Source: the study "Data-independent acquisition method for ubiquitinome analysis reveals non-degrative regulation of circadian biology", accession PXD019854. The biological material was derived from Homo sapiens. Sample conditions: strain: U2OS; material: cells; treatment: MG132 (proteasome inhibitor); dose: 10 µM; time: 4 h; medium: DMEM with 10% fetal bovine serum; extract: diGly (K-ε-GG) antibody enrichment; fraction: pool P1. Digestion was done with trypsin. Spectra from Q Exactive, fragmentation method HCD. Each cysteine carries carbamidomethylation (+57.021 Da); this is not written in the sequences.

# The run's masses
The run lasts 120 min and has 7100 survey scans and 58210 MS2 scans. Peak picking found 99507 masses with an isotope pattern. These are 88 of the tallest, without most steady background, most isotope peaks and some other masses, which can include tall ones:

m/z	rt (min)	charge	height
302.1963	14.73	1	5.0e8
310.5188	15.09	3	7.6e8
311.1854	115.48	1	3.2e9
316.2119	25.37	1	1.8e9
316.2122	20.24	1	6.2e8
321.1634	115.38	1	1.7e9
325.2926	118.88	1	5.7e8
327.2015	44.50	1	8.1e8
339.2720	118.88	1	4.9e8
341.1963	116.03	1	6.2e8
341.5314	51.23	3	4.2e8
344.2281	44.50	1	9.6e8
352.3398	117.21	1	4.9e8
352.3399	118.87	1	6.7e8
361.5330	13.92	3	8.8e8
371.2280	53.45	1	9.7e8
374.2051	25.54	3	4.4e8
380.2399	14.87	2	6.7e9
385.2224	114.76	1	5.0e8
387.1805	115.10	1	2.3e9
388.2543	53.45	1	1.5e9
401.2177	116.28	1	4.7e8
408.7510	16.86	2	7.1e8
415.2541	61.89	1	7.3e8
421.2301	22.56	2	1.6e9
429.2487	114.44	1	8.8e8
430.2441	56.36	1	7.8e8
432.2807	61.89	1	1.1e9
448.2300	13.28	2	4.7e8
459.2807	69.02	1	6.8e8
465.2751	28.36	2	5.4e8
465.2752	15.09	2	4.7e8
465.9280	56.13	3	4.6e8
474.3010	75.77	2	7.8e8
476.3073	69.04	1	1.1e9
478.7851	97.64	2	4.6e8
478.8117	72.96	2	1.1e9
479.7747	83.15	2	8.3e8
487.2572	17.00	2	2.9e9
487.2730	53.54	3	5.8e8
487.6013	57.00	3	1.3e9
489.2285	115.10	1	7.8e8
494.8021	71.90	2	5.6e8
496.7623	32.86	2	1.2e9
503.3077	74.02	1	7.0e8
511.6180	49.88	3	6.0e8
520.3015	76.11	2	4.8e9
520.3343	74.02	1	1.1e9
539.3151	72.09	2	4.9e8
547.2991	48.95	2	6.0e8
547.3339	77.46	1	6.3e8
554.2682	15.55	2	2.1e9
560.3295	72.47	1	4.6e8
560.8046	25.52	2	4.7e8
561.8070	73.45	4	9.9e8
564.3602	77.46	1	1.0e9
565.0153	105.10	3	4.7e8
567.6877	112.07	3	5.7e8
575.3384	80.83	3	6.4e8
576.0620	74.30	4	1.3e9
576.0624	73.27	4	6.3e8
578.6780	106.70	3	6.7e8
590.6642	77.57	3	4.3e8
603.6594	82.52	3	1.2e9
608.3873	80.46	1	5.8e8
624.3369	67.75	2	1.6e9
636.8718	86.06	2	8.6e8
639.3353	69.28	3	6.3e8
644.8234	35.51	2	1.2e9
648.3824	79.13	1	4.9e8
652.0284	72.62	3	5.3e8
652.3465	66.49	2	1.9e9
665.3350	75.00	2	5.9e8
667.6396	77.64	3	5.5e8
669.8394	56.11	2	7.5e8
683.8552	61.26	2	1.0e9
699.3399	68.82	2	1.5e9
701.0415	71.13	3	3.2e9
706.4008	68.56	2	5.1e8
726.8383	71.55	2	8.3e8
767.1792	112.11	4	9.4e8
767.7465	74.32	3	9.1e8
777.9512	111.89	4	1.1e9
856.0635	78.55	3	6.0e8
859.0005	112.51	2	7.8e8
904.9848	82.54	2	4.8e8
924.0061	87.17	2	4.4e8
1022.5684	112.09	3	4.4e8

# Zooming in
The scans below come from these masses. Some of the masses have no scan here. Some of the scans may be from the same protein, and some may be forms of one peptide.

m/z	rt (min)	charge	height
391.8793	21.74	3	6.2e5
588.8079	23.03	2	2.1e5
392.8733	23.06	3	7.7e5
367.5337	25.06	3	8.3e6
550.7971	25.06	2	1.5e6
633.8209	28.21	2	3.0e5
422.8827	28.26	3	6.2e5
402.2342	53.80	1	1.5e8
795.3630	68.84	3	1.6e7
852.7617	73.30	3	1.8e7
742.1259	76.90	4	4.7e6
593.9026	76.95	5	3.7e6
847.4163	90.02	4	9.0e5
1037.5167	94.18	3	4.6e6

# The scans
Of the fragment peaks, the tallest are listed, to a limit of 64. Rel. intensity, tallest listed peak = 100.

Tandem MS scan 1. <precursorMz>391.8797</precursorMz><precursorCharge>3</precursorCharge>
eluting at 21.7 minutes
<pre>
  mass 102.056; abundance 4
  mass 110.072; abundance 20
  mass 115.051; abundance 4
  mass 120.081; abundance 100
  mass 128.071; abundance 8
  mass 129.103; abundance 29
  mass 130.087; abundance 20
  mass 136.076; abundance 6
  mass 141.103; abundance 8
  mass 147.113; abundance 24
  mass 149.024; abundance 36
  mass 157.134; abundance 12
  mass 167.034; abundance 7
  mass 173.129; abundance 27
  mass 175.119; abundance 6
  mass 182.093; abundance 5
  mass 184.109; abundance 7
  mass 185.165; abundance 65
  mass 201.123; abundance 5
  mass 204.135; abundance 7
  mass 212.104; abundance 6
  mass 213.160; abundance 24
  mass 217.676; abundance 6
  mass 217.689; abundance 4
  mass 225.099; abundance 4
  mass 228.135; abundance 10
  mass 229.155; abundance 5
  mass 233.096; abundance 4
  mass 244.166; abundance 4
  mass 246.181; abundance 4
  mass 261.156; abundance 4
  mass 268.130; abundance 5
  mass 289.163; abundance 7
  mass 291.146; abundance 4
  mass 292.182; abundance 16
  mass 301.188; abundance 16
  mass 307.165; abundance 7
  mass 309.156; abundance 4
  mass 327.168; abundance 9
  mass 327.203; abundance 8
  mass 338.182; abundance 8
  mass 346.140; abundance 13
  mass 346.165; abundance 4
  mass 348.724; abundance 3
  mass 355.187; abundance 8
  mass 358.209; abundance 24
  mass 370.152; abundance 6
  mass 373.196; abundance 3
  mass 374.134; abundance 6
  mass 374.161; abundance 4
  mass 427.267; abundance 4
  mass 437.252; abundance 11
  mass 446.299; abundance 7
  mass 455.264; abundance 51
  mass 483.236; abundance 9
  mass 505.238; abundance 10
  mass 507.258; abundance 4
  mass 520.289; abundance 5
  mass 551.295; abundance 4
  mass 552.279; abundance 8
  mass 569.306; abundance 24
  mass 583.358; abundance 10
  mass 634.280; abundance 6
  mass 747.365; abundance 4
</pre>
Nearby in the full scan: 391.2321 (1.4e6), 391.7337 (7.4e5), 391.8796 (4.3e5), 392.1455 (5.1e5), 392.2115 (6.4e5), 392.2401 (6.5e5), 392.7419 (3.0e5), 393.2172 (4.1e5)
Candidate peptides:
* ALK(+114.04)LESENR (prob. 0.90)
Assigned peaks:
| m/z | ion |
|---|---|
| 102.06 | immonium E |
| 157.13 | a2 |
| 175.12 | y1 |
| 289.16 | y2 |
| 427.27 | b3 |
| 505.24 | y4 |
| 634.28 | y5 |
| 747.37 | y6 |

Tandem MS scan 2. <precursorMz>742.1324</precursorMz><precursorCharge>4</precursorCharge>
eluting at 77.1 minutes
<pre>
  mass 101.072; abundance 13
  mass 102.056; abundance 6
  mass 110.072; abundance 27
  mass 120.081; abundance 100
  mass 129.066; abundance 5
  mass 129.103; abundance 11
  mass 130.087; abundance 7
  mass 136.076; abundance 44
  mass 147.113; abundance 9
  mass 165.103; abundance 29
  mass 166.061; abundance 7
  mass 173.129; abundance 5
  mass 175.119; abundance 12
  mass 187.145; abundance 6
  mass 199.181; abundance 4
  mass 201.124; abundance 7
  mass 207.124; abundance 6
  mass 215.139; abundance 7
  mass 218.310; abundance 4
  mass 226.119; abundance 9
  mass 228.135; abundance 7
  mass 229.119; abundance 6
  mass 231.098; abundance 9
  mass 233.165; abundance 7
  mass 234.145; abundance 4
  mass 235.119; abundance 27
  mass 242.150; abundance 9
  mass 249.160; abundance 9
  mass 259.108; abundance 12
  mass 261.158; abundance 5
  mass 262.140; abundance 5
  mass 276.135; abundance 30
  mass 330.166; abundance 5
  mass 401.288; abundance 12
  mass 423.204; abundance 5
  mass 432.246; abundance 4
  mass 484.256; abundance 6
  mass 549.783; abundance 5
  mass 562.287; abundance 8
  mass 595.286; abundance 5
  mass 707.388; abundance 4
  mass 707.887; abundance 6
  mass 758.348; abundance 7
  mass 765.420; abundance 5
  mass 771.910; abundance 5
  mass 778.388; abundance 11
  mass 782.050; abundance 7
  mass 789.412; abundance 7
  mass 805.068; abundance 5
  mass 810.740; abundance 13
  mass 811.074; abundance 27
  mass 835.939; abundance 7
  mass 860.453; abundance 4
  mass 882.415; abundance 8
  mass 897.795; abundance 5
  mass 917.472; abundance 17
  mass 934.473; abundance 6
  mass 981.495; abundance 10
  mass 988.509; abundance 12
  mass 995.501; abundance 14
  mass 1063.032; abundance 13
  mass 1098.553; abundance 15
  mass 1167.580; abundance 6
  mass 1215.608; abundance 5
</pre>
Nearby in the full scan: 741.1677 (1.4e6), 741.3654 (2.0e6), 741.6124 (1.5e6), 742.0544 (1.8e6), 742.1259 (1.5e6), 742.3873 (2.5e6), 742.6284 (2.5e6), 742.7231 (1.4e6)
Candidate peptides:
* FQFLPHAYYQQEK(+114.04)CLRPEDILR (prob. 0.90)
Assigned peaks:
| m/z | ion |
|---|---|
| 101.07 | immonium Q |
| 102.06 | immonium E |
| 110.07 | immonium H |
| 120.08 | immonium F |
| 136.08 | immonium Y |
| 175.12 | y1 |
| 201.12 | internal-DI-CO |
| 207.12 | internal-PH-CO |
| 229.12 | internal-DI |
| 235.12 | internal-PH |
| 259.11 | b2-NH3 |
| 276.14 | b2 |
| 401.29 | y3 |
| 423.20 | b3 |
| 707.39 | y10++ |
| 707.89 | y10++ M+1 |
| 771.91 | y11++ |
| 778.39 | y17+++ |
| 810.74 | y18+++ |
| 811.07 | y18+++ M+1 |
| 835.94 | y12++ |
| 981.50 | y14++ |
| 1063.03 | y15++ |
| 1098.55 | y16++ |
| 1215.61 | y18++ |

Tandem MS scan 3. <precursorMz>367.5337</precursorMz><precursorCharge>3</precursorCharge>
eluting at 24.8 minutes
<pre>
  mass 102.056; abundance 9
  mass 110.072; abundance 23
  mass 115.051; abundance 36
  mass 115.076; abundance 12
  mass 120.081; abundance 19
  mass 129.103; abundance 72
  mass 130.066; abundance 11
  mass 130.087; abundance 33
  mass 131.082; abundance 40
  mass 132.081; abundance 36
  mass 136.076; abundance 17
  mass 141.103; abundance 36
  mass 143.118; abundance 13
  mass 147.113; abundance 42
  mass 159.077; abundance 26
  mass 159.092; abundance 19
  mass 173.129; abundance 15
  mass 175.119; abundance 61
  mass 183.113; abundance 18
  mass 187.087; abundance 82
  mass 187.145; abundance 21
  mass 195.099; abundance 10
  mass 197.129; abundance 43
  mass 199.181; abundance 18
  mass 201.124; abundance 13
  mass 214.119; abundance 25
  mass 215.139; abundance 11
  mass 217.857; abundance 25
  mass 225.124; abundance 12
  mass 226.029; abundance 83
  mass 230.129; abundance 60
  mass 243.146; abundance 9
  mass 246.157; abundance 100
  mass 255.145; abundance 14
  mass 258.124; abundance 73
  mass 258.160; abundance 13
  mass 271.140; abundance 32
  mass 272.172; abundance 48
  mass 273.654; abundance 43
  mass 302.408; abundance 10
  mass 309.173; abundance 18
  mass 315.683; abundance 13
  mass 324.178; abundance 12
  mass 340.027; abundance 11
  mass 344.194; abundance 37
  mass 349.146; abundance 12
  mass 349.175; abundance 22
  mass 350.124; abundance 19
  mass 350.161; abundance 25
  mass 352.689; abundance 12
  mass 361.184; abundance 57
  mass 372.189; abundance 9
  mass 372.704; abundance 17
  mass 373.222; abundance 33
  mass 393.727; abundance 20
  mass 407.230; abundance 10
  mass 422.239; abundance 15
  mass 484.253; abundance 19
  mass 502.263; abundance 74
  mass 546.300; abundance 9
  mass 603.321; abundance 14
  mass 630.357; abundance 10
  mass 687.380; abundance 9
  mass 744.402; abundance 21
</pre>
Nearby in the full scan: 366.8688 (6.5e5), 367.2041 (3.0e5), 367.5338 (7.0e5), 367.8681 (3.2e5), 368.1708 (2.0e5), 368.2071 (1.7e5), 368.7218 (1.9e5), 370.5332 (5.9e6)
Candidate peptides:
* AWVK(+114.04)ETPR (prob. 0.99)
Assigned peaks:
| m/z | ion |
|---|---|
| 102.06 | immonium E |
| 159.09 | immonium W |
| 175.12 | y1 |
| 230.13 | a2 |
| 255.15 | y2-NH3 |
| 258.12 | b2 |
| 272.17 | y2 |
| 372.70 | y5++ |
| 373.22 | y3 |
| 422.24 | y6++ |
| 484.25 | y4-H2O |
| 502.26 | y4 |
| 744.40 | y5 |

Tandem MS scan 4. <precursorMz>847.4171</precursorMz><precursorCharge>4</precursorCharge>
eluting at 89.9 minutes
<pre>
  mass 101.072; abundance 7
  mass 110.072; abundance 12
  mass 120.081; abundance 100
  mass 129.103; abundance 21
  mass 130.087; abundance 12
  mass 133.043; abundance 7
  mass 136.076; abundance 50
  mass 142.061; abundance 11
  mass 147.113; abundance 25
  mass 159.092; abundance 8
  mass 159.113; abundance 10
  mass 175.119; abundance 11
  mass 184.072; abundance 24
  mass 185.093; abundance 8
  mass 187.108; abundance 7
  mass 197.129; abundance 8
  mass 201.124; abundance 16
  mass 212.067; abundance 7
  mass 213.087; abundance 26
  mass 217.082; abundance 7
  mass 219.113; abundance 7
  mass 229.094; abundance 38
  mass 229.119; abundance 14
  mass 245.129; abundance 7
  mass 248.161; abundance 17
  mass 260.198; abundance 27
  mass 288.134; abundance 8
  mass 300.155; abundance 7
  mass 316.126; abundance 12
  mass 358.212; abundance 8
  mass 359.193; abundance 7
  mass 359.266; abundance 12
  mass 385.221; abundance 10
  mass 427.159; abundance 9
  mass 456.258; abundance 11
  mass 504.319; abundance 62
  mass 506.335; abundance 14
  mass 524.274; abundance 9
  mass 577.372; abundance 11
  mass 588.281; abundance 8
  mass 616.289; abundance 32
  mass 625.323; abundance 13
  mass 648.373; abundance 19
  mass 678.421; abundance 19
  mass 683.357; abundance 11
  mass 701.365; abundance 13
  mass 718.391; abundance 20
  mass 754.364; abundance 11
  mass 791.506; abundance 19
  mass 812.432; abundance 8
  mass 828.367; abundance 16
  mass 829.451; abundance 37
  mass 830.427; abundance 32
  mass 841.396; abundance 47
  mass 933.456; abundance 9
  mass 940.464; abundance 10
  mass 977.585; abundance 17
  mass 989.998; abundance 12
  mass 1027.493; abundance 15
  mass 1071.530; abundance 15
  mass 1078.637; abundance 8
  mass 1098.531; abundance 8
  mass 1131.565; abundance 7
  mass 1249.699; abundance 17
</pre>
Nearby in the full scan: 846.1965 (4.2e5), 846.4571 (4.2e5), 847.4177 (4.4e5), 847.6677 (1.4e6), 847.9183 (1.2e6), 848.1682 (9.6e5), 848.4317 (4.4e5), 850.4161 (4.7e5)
Candidate peptides:
* K(+114.04)AAACPDPSLSVWRPDIYFASVSETFETK (prob. 0.99)
Assigned peaks:
| m/z | ion |
|---|---|
| 120.08 | immonium F |
| 129.10 | y1-H2O |
| 130.09 | y1-NH3 |
| 133.04 | immonium C(cam) |
| 136.08 | immonium Y |
| 147.11 | y1 |
| 159.09 | immonium W |
| 159.11 | internal-SV-CO |
| 185.09 | internal-PS |
| 187.11 | internal-SV |
| 201.12 | internal-SL |
| 213.09 | internal-PD |
| 217.08 | internal-SE |
| 219.11 | internal-FA |
| 229.12 | internal-DI |
| 248.16 | y2 |
| 359.19 | y3-H2O |
| 385.22 | b3 |
| 456.26 | b4 |
| 524.27 | y4 |
| 616.29 | b5 |
| 625.32 | y5 |
| 754.36 | y6 |
| 828.37 | b7 |
| 841.40 | y7 |
| 933.46 | b16++ |
| 940.46 | y8 |
| 990.00 | b17++ |
| 1027.49 | y9 |
| 1071.53 | b18++ |
| 1098.53 | y10 |
| 1131.57 | y19++ |

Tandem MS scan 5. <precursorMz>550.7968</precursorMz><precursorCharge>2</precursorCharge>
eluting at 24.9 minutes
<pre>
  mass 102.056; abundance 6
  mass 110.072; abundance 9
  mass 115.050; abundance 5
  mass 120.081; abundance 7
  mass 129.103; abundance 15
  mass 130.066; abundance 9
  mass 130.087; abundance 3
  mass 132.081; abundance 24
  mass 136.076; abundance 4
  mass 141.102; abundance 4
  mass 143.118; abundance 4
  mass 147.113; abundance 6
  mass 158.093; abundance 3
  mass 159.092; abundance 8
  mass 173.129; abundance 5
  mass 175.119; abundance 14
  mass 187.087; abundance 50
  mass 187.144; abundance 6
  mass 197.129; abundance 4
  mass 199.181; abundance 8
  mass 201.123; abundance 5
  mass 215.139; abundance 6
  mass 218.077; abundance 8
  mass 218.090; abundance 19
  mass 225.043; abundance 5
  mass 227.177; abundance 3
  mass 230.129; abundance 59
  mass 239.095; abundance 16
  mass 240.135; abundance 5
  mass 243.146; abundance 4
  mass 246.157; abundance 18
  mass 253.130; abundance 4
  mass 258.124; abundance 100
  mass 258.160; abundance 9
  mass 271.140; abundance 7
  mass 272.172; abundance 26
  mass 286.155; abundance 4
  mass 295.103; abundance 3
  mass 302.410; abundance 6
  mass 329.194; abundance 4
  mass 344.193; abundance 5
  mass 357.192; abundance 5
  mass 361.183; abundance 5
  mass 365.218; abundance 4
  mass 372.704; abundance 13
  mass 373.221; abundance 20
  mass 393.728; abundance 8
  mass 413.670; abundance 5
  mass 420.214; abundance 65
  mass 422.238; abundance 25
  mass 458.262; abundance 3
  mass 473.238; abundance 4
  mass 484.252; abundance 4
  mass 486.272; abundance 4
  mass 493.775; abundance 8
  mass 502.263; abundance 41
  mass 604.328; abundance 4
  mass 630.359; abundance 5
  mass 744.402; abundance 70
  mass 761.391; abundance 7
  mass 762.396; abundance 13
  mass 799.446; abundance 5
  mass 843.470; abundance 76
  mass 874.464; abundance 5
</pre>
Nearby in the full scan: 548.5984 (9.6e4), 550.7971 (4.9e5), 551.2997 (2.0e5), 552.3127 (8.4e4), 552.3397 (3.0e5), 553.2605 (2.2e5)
The same neutral mass as scan 3, at another charge and at about the same time. Recurring here: scan 3's b2, y1, y2, y3, y4, y5, y5++ and y6++.
Candidate peptides:
* AWVK(+114.04)ETPR (prob. 0.99)
Assigned peaks:
| m/z | ion |
|---|---|
| 102.06 | immonium E |
| 158.09 | y1-NH3 |
| 159.09 | immonium W |
| 175.12 | y1 |
| 230.13 | a2 |
| 258.12 | b2 |
| 258.16 | internal-WV-CO |
| 272.17 | y2 |
| 286.16 | internal-WV |
| 329.19 | a3 |
| 357.19 | b3 |
| 372.70 | y5++ |
| 373.22 | y3 |
| 422.24 | y6++ |
| 473.24 | internal-K(+114.04)ET |
| 484.25 | y4-H2O |
| 502.26 | y4 |
| 744.40 | y5 |
| 843.47 | y6 |

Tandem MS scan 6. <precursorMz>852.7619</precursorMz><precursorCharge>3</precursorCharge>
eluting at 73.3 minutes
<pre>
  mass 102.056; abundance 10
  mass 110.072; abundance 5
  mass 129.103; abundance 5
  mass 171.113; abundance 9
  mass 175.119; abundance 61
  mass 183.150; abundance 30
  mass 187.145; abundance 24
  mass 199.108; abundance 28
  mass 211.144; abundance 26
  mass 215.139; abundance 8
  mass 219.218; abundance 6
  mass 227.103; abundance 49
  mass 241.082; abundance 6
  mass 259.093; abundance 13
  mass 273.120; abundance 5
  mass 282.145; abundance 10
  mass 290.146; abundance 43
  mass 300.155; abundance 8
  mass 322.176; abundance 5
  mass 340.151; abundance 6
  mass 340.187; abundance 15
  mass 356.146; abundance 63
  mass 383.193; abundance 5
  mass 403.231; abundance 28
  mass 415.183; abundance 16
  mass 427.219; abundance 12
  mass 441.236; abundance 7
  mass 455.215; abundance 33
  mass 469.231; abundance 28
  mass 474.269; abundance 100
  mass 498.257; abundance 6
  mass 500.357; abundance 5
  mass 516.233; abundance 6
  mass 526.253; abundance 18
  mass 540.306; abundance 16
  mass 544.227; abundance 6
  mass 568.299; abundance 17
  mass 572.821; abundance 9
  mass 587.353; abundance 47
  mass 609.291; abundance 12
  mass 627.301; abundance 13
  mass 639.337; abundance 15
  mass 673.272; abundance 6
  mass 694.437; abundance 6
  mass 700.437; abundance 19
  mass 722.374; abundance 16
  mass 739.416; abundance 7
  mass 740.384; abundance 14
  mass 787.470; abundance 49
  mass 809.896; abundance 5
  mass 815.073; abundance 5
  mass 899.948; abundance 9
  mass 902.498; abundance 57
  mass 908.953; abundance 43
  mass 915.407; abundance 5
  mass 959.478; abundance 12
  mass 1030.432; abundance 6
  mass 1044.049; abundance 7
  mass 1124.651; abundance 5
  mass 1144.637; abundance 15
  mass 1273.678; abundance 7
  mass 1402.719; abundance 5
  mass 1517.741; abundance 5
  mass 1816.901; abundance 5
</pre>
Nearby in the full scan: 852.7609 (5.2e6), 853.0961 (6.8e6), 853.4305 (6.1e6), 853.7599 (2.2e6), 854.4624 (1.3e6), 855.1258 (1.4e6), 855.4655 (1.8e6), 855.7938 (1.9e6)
Candidate peptides:
* LPEEVATPTTDEEK(+114.04)DSLIAIDR (prob. 0.99)
Assigned peaks:
| m/z | ion |
|---|---|
| 102.06 | immonium E |
| 171.11 | internal-VA |
| 175.12 | y1 |
| 183.15 | a2 |
| 199.11 | internal-TP |
| 211.14 | b2 |
| 227.10 | internal-PE |
| 241.08 | internal-EE-H2O |
| 259.09 | internal-EE |
| 273.12 | y2-NH3 |
| 282.15 | internal-EVA-H2O |
| 290.15 | y2 |
| 300.16 | internal-EVA |
| 322.18 | b3-H2O |
| 340.19 | b3 |
| 356.15 | internal-PEE |
| 403.23 | y3 |
| 415.18 | internal-PTTD |
| 441.24 | a4 |
| 455.22 | internal-PEEV |
| 469.23 | b4 |
| 474.27 | y4 |
| 526.25 | internal-PEEVA |
| 540.31 | a5 |
| 544.23 | internal-PTTDE |
| 568.30 | b5 |
| 572.82 | y9++ |
| 587.35 | y5 |
| 627.30 | internal-PEEVAT |
| 639.34 | b6 |
| 673.27 | internal-PTTDEE |
| 700.44 | y6 |
| 722.37 | b7-H2O |
| 740.38 | b7 |
| 787.47 | y7 |
| 809.90 | y13++ |
| 815.07 | y21+++ |
| 899.95 | y15-H2O++ |
| 902.50 | y8 |
| 908.95 | y15++ |
| 959.48 | y16++ |
| 1144.64 | y9 |
| 1273.68 | y10 |
| 1402.72 | y11 |
| 1517.74 | y12 |
| 1816.90 | y15 |

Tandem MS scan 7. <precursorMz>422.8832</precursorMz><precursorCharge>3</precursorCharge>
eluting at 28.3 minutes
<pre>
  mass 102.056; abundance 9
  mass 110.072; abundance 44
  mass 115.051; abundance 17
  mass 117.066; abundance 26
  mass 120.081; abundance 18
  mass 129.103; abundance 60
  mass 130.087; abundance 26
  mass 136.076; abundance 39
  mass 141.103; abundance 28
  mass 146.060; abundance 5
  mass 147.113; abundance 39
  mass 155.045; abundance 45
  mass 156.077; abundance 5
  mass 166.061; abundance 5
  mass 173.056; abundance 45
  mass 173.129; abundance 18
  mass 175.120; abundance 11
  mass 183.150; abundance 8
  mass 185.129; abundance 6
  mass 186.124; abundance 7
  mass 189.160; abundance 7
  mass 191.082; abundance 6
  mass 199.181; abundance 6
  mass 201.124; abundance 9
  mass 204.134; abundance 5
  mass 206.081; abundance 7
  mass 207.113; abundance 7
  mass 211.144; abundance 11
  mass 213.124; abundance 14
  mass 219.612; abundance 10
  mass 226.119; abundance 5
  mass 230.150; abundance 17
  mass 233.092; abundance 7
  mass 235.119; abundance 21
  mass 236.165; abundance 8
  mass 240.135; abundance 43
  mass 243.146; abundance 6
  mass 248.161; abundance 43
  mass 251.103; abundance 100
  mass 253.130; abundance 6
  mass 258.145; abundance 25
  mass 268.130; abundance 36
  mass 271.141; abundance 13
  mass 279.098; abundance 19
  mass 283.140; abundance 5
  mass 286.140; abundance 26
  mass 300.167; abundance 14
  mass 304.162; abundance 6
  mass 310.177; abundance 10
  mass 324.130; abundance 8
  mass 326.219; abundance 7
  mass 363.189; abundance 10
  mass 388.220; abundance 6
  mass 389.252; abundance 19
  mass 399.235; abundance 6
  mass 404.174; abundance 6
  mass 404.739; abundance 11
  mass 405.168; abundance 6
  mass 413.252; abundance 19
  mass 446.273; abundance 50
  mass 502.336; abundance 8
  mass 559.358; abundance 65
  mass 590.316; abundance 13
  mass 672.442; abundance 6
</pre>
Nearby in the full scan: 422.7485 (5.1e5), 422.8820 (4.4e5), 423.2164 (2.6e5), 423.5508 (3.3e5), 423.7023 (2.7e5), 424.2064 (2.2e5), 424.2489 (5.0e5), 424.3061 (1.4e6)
Candidate peptides:
* DYVGK(+114.04)NLDTK (prob. 0.99)
Assigned peaks:
| m/z | ion |
|---|---|
| 129.10 | y1-H2O |
| 130.09 | y1-NH3 |
| 136.08 | immonium Y |
| 147.11 | y1 |
| 230.15 | y2-H2O |
| 248.16 | y2 |
| 251.10 | a2 |
| 279.10 | b2 |
| 363.19 | y3 |
| 399.24 | internal-VGK(+114.04) |
| 590.32 | y5 |

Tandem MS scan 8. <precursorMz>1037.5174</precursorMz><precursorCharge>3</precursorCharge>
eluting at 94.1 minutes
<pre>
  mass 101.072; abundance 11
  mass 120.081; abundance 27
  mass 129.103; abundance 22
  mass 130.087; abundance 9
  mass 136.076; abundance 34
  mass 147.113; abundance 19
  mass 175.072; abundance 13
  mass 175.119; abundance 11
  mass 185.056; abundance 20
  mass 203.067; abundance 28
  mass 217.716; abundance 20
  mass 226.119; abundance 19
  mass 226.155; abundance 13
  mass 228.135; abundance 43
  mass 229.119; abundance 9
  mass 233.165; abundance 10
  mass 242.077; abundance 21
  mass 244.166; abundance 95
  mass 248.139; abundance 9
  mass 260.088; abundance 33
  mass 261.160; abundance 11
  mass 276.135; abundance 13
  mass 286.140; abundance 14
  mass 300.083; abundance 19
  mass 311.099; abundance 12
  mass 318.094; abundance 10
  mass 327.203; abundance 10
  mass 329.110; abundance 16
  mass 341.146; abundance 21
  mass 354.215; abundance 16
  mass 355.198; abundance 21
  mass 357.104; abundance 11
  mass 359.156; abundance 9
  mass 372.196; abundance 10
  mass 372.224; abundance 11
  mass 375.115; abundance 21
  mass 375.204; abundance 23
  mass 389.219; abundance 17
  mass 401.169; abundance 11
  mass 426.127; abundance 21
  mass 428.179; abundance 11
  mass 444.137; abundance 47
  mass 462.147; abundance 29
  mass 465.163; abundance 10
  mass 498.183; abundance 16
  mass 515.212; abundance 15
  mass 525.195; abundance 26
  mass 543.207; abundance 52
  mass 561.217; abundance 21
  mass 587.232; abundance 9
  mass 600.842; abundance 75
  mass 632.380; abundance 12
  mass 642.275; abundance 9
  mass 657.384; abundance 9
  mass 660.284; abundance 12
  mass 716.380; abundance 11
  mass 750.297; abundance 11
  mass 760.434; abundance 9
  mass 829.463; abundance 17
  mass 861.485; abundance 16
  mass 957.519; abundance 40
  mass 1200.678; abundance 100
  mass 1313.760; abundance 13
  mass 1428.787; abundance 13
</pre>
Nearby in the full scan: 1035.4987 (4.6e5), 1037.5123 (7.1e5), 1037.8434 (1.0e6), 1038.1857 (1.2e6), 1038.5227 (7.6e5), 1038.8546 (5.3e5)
Candidate peptides:
* DSDGSVVQFLYGEDGLDIPK(+114.04)TQFLQPK (prob. 0.99)
Assigned peaks:
| m/z | ion |
|---|---|
| 101.07 | immonium Q |
| 120.08 | immonium F |
| 129.10 | y1-H2O |
| 130.09 | y1-NH3 |
| 136.08 | immonium Y |
| 147.11 | y1 |
| 175.07 | a2 |
| 185.06 | b2-H2O |
| 203.07 | b2 |
| 226.12 | internal-QP |
| 226.16 | y2-H2O |
| 228.14 | internal-VQ |
| 229.12 | internal-LD |
| 233.17 | internal-FL-CO |
| 242.08 | internal-SDG-H2O |
| 244.17 | y2 |
| 248.14 | internal-QF-CO |
| 260.09 | internal-SDG |
| 261.16 | internal-FL |
| 276.14 | internal-QF |
| 286.14 | internal-DGL |
| 300.08 | b3-H2O |
| 318.09 | b3 |
| 327.20 | internal-VVQ |
| 354.22 | y3-H2O |
| 355.20 | y3-NH3 |
| 357.10 | b4-H2O |
| 359.16 | internal-DGSV |
| 372.22 | y3 |
| 375.12 | b4 |
| 375.20 | internal-VQF |
| 389.22 | internal-QFL |
| 401.17 | internal-DGLD |
| 444.14 | b5-H2O |
| 462.15 | b5 |
| 465.16 | internal-YGED |
| 543.21 | b6-H2O |
| 561.22 | b6 |
| 600.84 | y9++ |
| 632.38 | y5 |
| 642.28 | b7-H2O |
| 657.38 | y10++ |
| 660.28 | b7 |
| 760.43 | y6 |
| 829.46 | internal-PK(+114.04)TQFL |
| 861.49 | y7 |
| 1200.68 | y9 |
| 1313.76 | y10 |
| 1428.79 | y11 |

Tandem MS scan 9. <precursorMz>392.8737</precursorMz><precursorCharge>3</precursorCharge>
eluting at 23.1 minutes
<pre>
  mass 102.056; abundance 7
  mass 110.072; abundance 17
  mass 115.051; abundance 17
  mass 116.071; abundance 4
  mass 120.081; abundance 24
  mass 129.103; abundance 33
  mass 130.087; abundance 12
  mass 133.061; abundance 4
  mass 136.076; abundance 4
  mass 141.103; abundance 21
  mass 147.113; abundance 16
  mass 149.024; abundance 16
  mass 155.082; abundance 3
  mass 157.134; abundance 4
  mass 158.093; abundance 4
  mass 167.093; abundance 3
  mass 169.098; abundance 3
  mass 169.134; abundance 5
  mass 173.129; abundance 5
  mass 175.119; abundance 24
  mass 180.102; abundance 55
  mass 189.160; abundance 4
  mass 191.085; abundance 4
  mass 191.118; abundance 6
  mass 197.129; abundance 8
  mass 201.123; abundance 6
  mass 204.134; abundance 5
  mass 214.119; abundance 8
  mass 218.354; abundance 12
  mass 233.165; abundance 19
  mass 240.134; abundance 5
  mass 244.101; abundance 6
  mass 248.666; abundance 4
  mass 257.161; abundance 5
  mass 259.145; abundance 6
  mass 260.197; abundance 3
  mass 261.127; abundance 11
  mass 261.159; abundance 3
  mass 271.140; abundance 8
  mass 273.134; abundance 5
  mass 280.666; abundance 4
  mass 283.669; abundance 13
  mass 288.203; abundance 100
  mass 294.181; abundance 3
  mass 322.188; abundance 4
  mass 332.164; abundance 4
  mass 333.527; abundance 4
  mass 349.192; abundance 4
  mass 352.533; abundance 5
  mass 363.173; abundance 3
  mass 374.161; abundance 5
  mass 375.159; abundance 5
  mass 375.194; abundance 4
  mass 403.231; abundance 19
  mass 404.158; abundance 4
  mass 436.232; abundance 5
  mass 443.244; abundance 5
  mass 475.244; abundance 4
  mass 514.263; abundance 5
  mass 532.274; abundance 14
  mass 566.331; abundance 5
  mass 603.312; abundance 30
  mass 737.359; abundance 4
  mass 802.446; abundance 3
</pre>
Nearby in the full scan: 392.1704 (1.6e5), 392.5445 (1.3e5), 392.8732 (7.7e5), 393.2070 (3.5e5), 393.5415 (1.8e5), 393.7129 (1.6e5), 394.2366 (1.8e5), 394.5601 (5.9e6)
Candidate peptides:
* LM(+15.99)AK(+114.04)AEDLR (prob. 0.98)
Assigned peaks:
| m/z | ion |
|---|---|
| 102.06 | immonium E |
| 158.09 | y1-NH3 |
| 175.12 | y1 |
| 197.13 | b2-CH4SO |
| 261.13 | b2 |
| 288.20 | y2 |
| 332.16 | b3 |
| 403.23 | y3 |
| 514.26 | y4-H2O |
| 532.27 | y4 |
| 603.31 | y5 |

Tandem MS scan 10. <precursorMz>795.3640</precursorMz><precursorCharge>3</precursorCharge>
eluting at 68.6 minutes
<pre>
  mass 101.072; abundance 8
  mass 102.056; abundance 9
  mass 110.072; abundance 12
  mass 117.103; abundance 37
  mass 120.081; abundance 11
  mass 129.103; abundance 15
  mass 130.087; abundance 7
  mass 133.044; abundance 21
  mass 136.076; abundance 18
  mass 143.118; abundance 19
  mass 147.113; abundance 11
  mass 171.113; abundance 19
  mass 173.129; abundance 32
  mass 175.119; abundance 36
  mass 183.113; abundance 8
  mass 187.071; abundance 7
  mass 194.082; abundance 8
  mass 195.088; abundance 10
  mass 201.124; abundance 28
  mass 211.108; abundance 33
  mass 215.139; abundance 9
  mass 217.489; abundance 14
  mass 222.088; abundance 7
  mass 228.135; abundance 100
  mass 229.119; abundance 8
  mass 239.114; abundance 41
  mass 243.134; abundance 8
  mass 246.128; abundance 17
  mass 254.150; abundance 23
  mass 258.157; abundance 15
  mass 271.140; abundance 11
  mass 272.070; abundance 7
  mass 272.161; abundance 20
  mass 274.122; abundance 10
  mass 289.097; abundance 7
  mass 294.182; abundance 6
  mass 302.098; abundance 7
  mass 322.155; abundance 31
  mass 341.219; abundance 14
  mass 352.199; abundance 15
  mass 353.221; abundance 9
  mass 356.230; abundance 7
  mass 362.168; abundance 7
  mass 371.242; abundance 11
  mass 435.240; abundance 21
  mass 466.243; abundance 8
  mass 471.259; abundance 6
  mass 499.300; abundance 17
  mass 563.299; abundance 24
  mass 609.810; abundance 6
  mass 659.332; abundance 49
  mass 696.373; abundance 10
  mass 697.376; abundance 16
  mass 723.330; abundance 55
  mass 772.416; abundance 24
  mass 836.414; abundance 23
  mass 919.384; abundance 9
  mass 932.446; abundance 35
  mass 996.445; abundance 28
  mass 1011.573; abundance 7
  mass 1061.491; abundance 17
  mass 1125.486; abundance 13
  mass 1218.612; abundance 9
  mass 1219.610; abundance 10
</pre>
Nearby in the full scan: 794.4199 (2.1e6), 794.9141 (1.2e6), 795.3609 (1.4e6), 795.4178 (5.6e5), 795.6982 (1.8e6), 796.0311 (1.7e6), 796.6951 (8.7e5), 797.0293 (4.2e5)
Candidate peptides:
* VQLK(+114.04)DM(+15.99)GEDLECLCQIM(+15.99)R (prob. 0.99)
Assigned peaks:
| m/z | ion |
|---|---|
| 101.07 | immonium Q |
| 102.06 | immonium E |
| 133.04 | immonium C(cam) |
| 175.12 | y1 |
| 211.11 | b2-NH3 |
| 228.14 | b2 |
| 258.16 | y2-CH4SO |
| 302.10 | internal-GED |
| 322.16 | y2 |
| 341.22 | b3 |
| 362.17 | y5++ |
| 371.24 | y3-CH4SO |
| 435.24 | y3 |
| 471.26 | internal-LK(+114.04)D |
| 499.30 | y4-CH4SO |
| 563.30 | y4 |
| 659.33 | y5-CH4SO |
| 723.33 | y5 |
| 772.42 | y6-CH4SO |
| 836.41 | y6 |
| 932.45 | y7-CH4SO |
| 996.45 | y7 |
| 1061.49 | y8-CH4SO |
| 1125.49 | y8 |

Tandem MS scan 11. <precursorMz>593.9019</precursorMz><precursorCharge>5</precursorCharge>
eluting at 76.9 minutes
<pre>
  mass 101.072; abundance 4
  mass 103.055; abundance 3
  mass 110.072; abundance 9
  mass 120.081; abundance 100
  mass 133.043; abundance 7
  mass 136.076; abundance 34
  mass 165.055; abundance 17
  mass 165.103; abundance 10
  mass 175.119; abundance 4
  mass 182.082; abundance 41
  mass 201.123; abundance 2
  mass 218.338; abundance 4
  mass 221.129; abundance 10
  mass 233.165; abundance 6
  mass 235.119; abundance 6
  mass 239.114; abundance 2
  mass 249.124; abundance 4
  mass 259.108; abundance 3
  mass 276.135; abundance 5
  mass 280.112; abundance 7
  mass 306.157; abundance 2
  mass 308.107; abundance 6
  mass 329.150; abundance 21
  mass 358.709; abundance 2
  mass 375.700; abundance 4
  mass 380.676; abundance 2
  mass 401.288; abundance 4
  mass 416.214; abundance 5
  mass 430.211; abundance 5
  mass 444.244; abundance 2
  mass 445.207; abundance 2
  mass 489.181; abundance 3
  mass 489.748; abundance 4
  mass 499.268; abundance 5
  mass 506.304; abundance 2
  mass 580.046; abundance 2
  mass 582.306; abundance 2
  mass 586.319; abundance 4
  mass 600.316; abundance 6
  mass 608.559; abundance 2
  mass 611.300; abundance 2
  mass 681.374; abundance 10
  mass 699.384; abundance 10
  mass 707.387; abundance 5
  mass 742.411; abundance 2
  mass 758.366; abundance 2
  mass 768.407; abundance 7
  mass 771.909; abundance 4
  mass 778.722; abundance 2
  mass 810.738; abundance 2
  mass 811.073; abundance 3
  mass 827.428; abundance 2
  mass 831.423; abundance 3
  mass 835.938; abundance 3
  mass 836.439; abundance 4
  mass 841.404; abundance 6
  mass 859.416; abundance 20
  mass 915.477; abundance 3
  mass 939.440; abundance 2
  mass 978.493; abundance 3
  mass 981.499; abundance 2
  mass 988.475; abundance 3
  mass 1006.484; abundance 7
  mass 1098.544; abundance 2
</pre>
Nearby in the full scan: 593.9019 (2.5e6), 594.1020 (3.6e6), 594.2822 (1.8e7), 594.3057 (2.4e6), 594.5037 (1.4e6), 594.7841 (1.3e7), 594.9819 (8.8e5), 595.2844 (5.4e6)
Same neutral mass as scan 2, in a different charge state and at about the same time. Recurring here: scan 2's y1, y3, y10++, y11++, y12++, y14++, y16++ and y18+++.
Candidate peptides:
* FQFLPHAYYQQEK(+114.04)CLRPEDILR (prob. 0.99)
Assigned peaks:
| m/z | ion |
|---|---|
| 101.07 | immonium Q |
| 110.07 | immonium H |
| 120.08 | immonium F |
| 133.04 | immonium C(cam) |
| 136.08 | immonium Y |
| 175.12 | y1 |
| 235.12 | internal-PH |
| 259.11 | b2-NH3 |
| 276.14 | b2 |
| 306.16 | internal-PHA |
| 401.29 | y3 |
| 506.30 | y8++ |
| 586.32 | y9++ |
| 600.32 | y13+++ |
| 707.39 | y10++ |
| 742.41 | y6 |
| 771.91 | y11++ |
| 810.74 | y18+++ |
| 811.07 | y18+++ M+1 |
| 827.43 | y12-NH3++ |
| 835.94 | y12++ |
| 836.44 | y12++ M+1 |
| 981.50 | y14++ |
| 1098.54 | y16++ |
Apparently also in the isolation window: TFLHTVCFY (2+), giving y1 182.08, b2 249.12, y2 329.15, y3 489.18, b4 499.27, b6 699.38, b7 859.42, y7 939.44, b8 1006.48

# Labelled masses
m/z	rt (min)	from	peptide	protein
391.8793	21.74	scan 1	ALK(+114.04)LESENR	POLR1A
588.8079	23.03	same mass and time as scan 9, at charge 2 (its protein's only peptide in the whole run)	LM(+15.99)AK(+114.04)AEDLR	NCKAP5L (rests on one peptide)
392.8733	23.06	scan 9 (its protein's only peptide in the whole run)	LM(+15.99)AK(+114.04)AEDLR	NCKAP5L (rests on one peptide)
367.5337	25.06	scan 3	AWVK(+114.04)ETPR	POLR1A
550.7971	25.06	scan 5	AWVK(+114.04)ETPR	POLR1A
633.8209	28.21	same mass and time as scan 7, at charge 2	DYVGK(+114.04)NLDTK	RSBN1L
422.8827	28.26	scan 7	DYVGK(+114.04)NLDTK	RSBN1L
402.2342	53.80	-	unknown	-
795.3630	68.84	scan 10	VQLK(+114.04)DM(+15.99)GEDLECLCQIM(+15.99)R	EIF4G2
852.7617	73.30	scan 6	LPEEVATPTTDEEK(+114.04)DSLIAIDR	POLR1A
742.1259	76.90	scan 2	FQFLPHAYYQQEK(+114.04)CLRPEDILR	POLR1A
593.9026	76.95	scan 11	FQFLPHAYYQQEK(+114.04)CLRPEDILR	POLR1A
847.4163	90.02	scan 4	K(+114.04)AAACPDPSLSVWRPDIYFASVSETFETK	POLR1A
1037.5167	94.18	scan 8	DSDGSVVQFLYGEDGLDIPK(+114.04)TQFLQPK	POLR1A

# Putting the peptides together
- Scans 1, 2, 3, 4, 5, 6, 8 and 11: 6 peptides of DNA-directed RNA polymerase I subunit RPA1 (POLR1A, O95602). These scans cover residues 351-372, 715-722, 1009-1035, 1102-1110, 1138-1166 and 1319-1340 of its 1720 residues.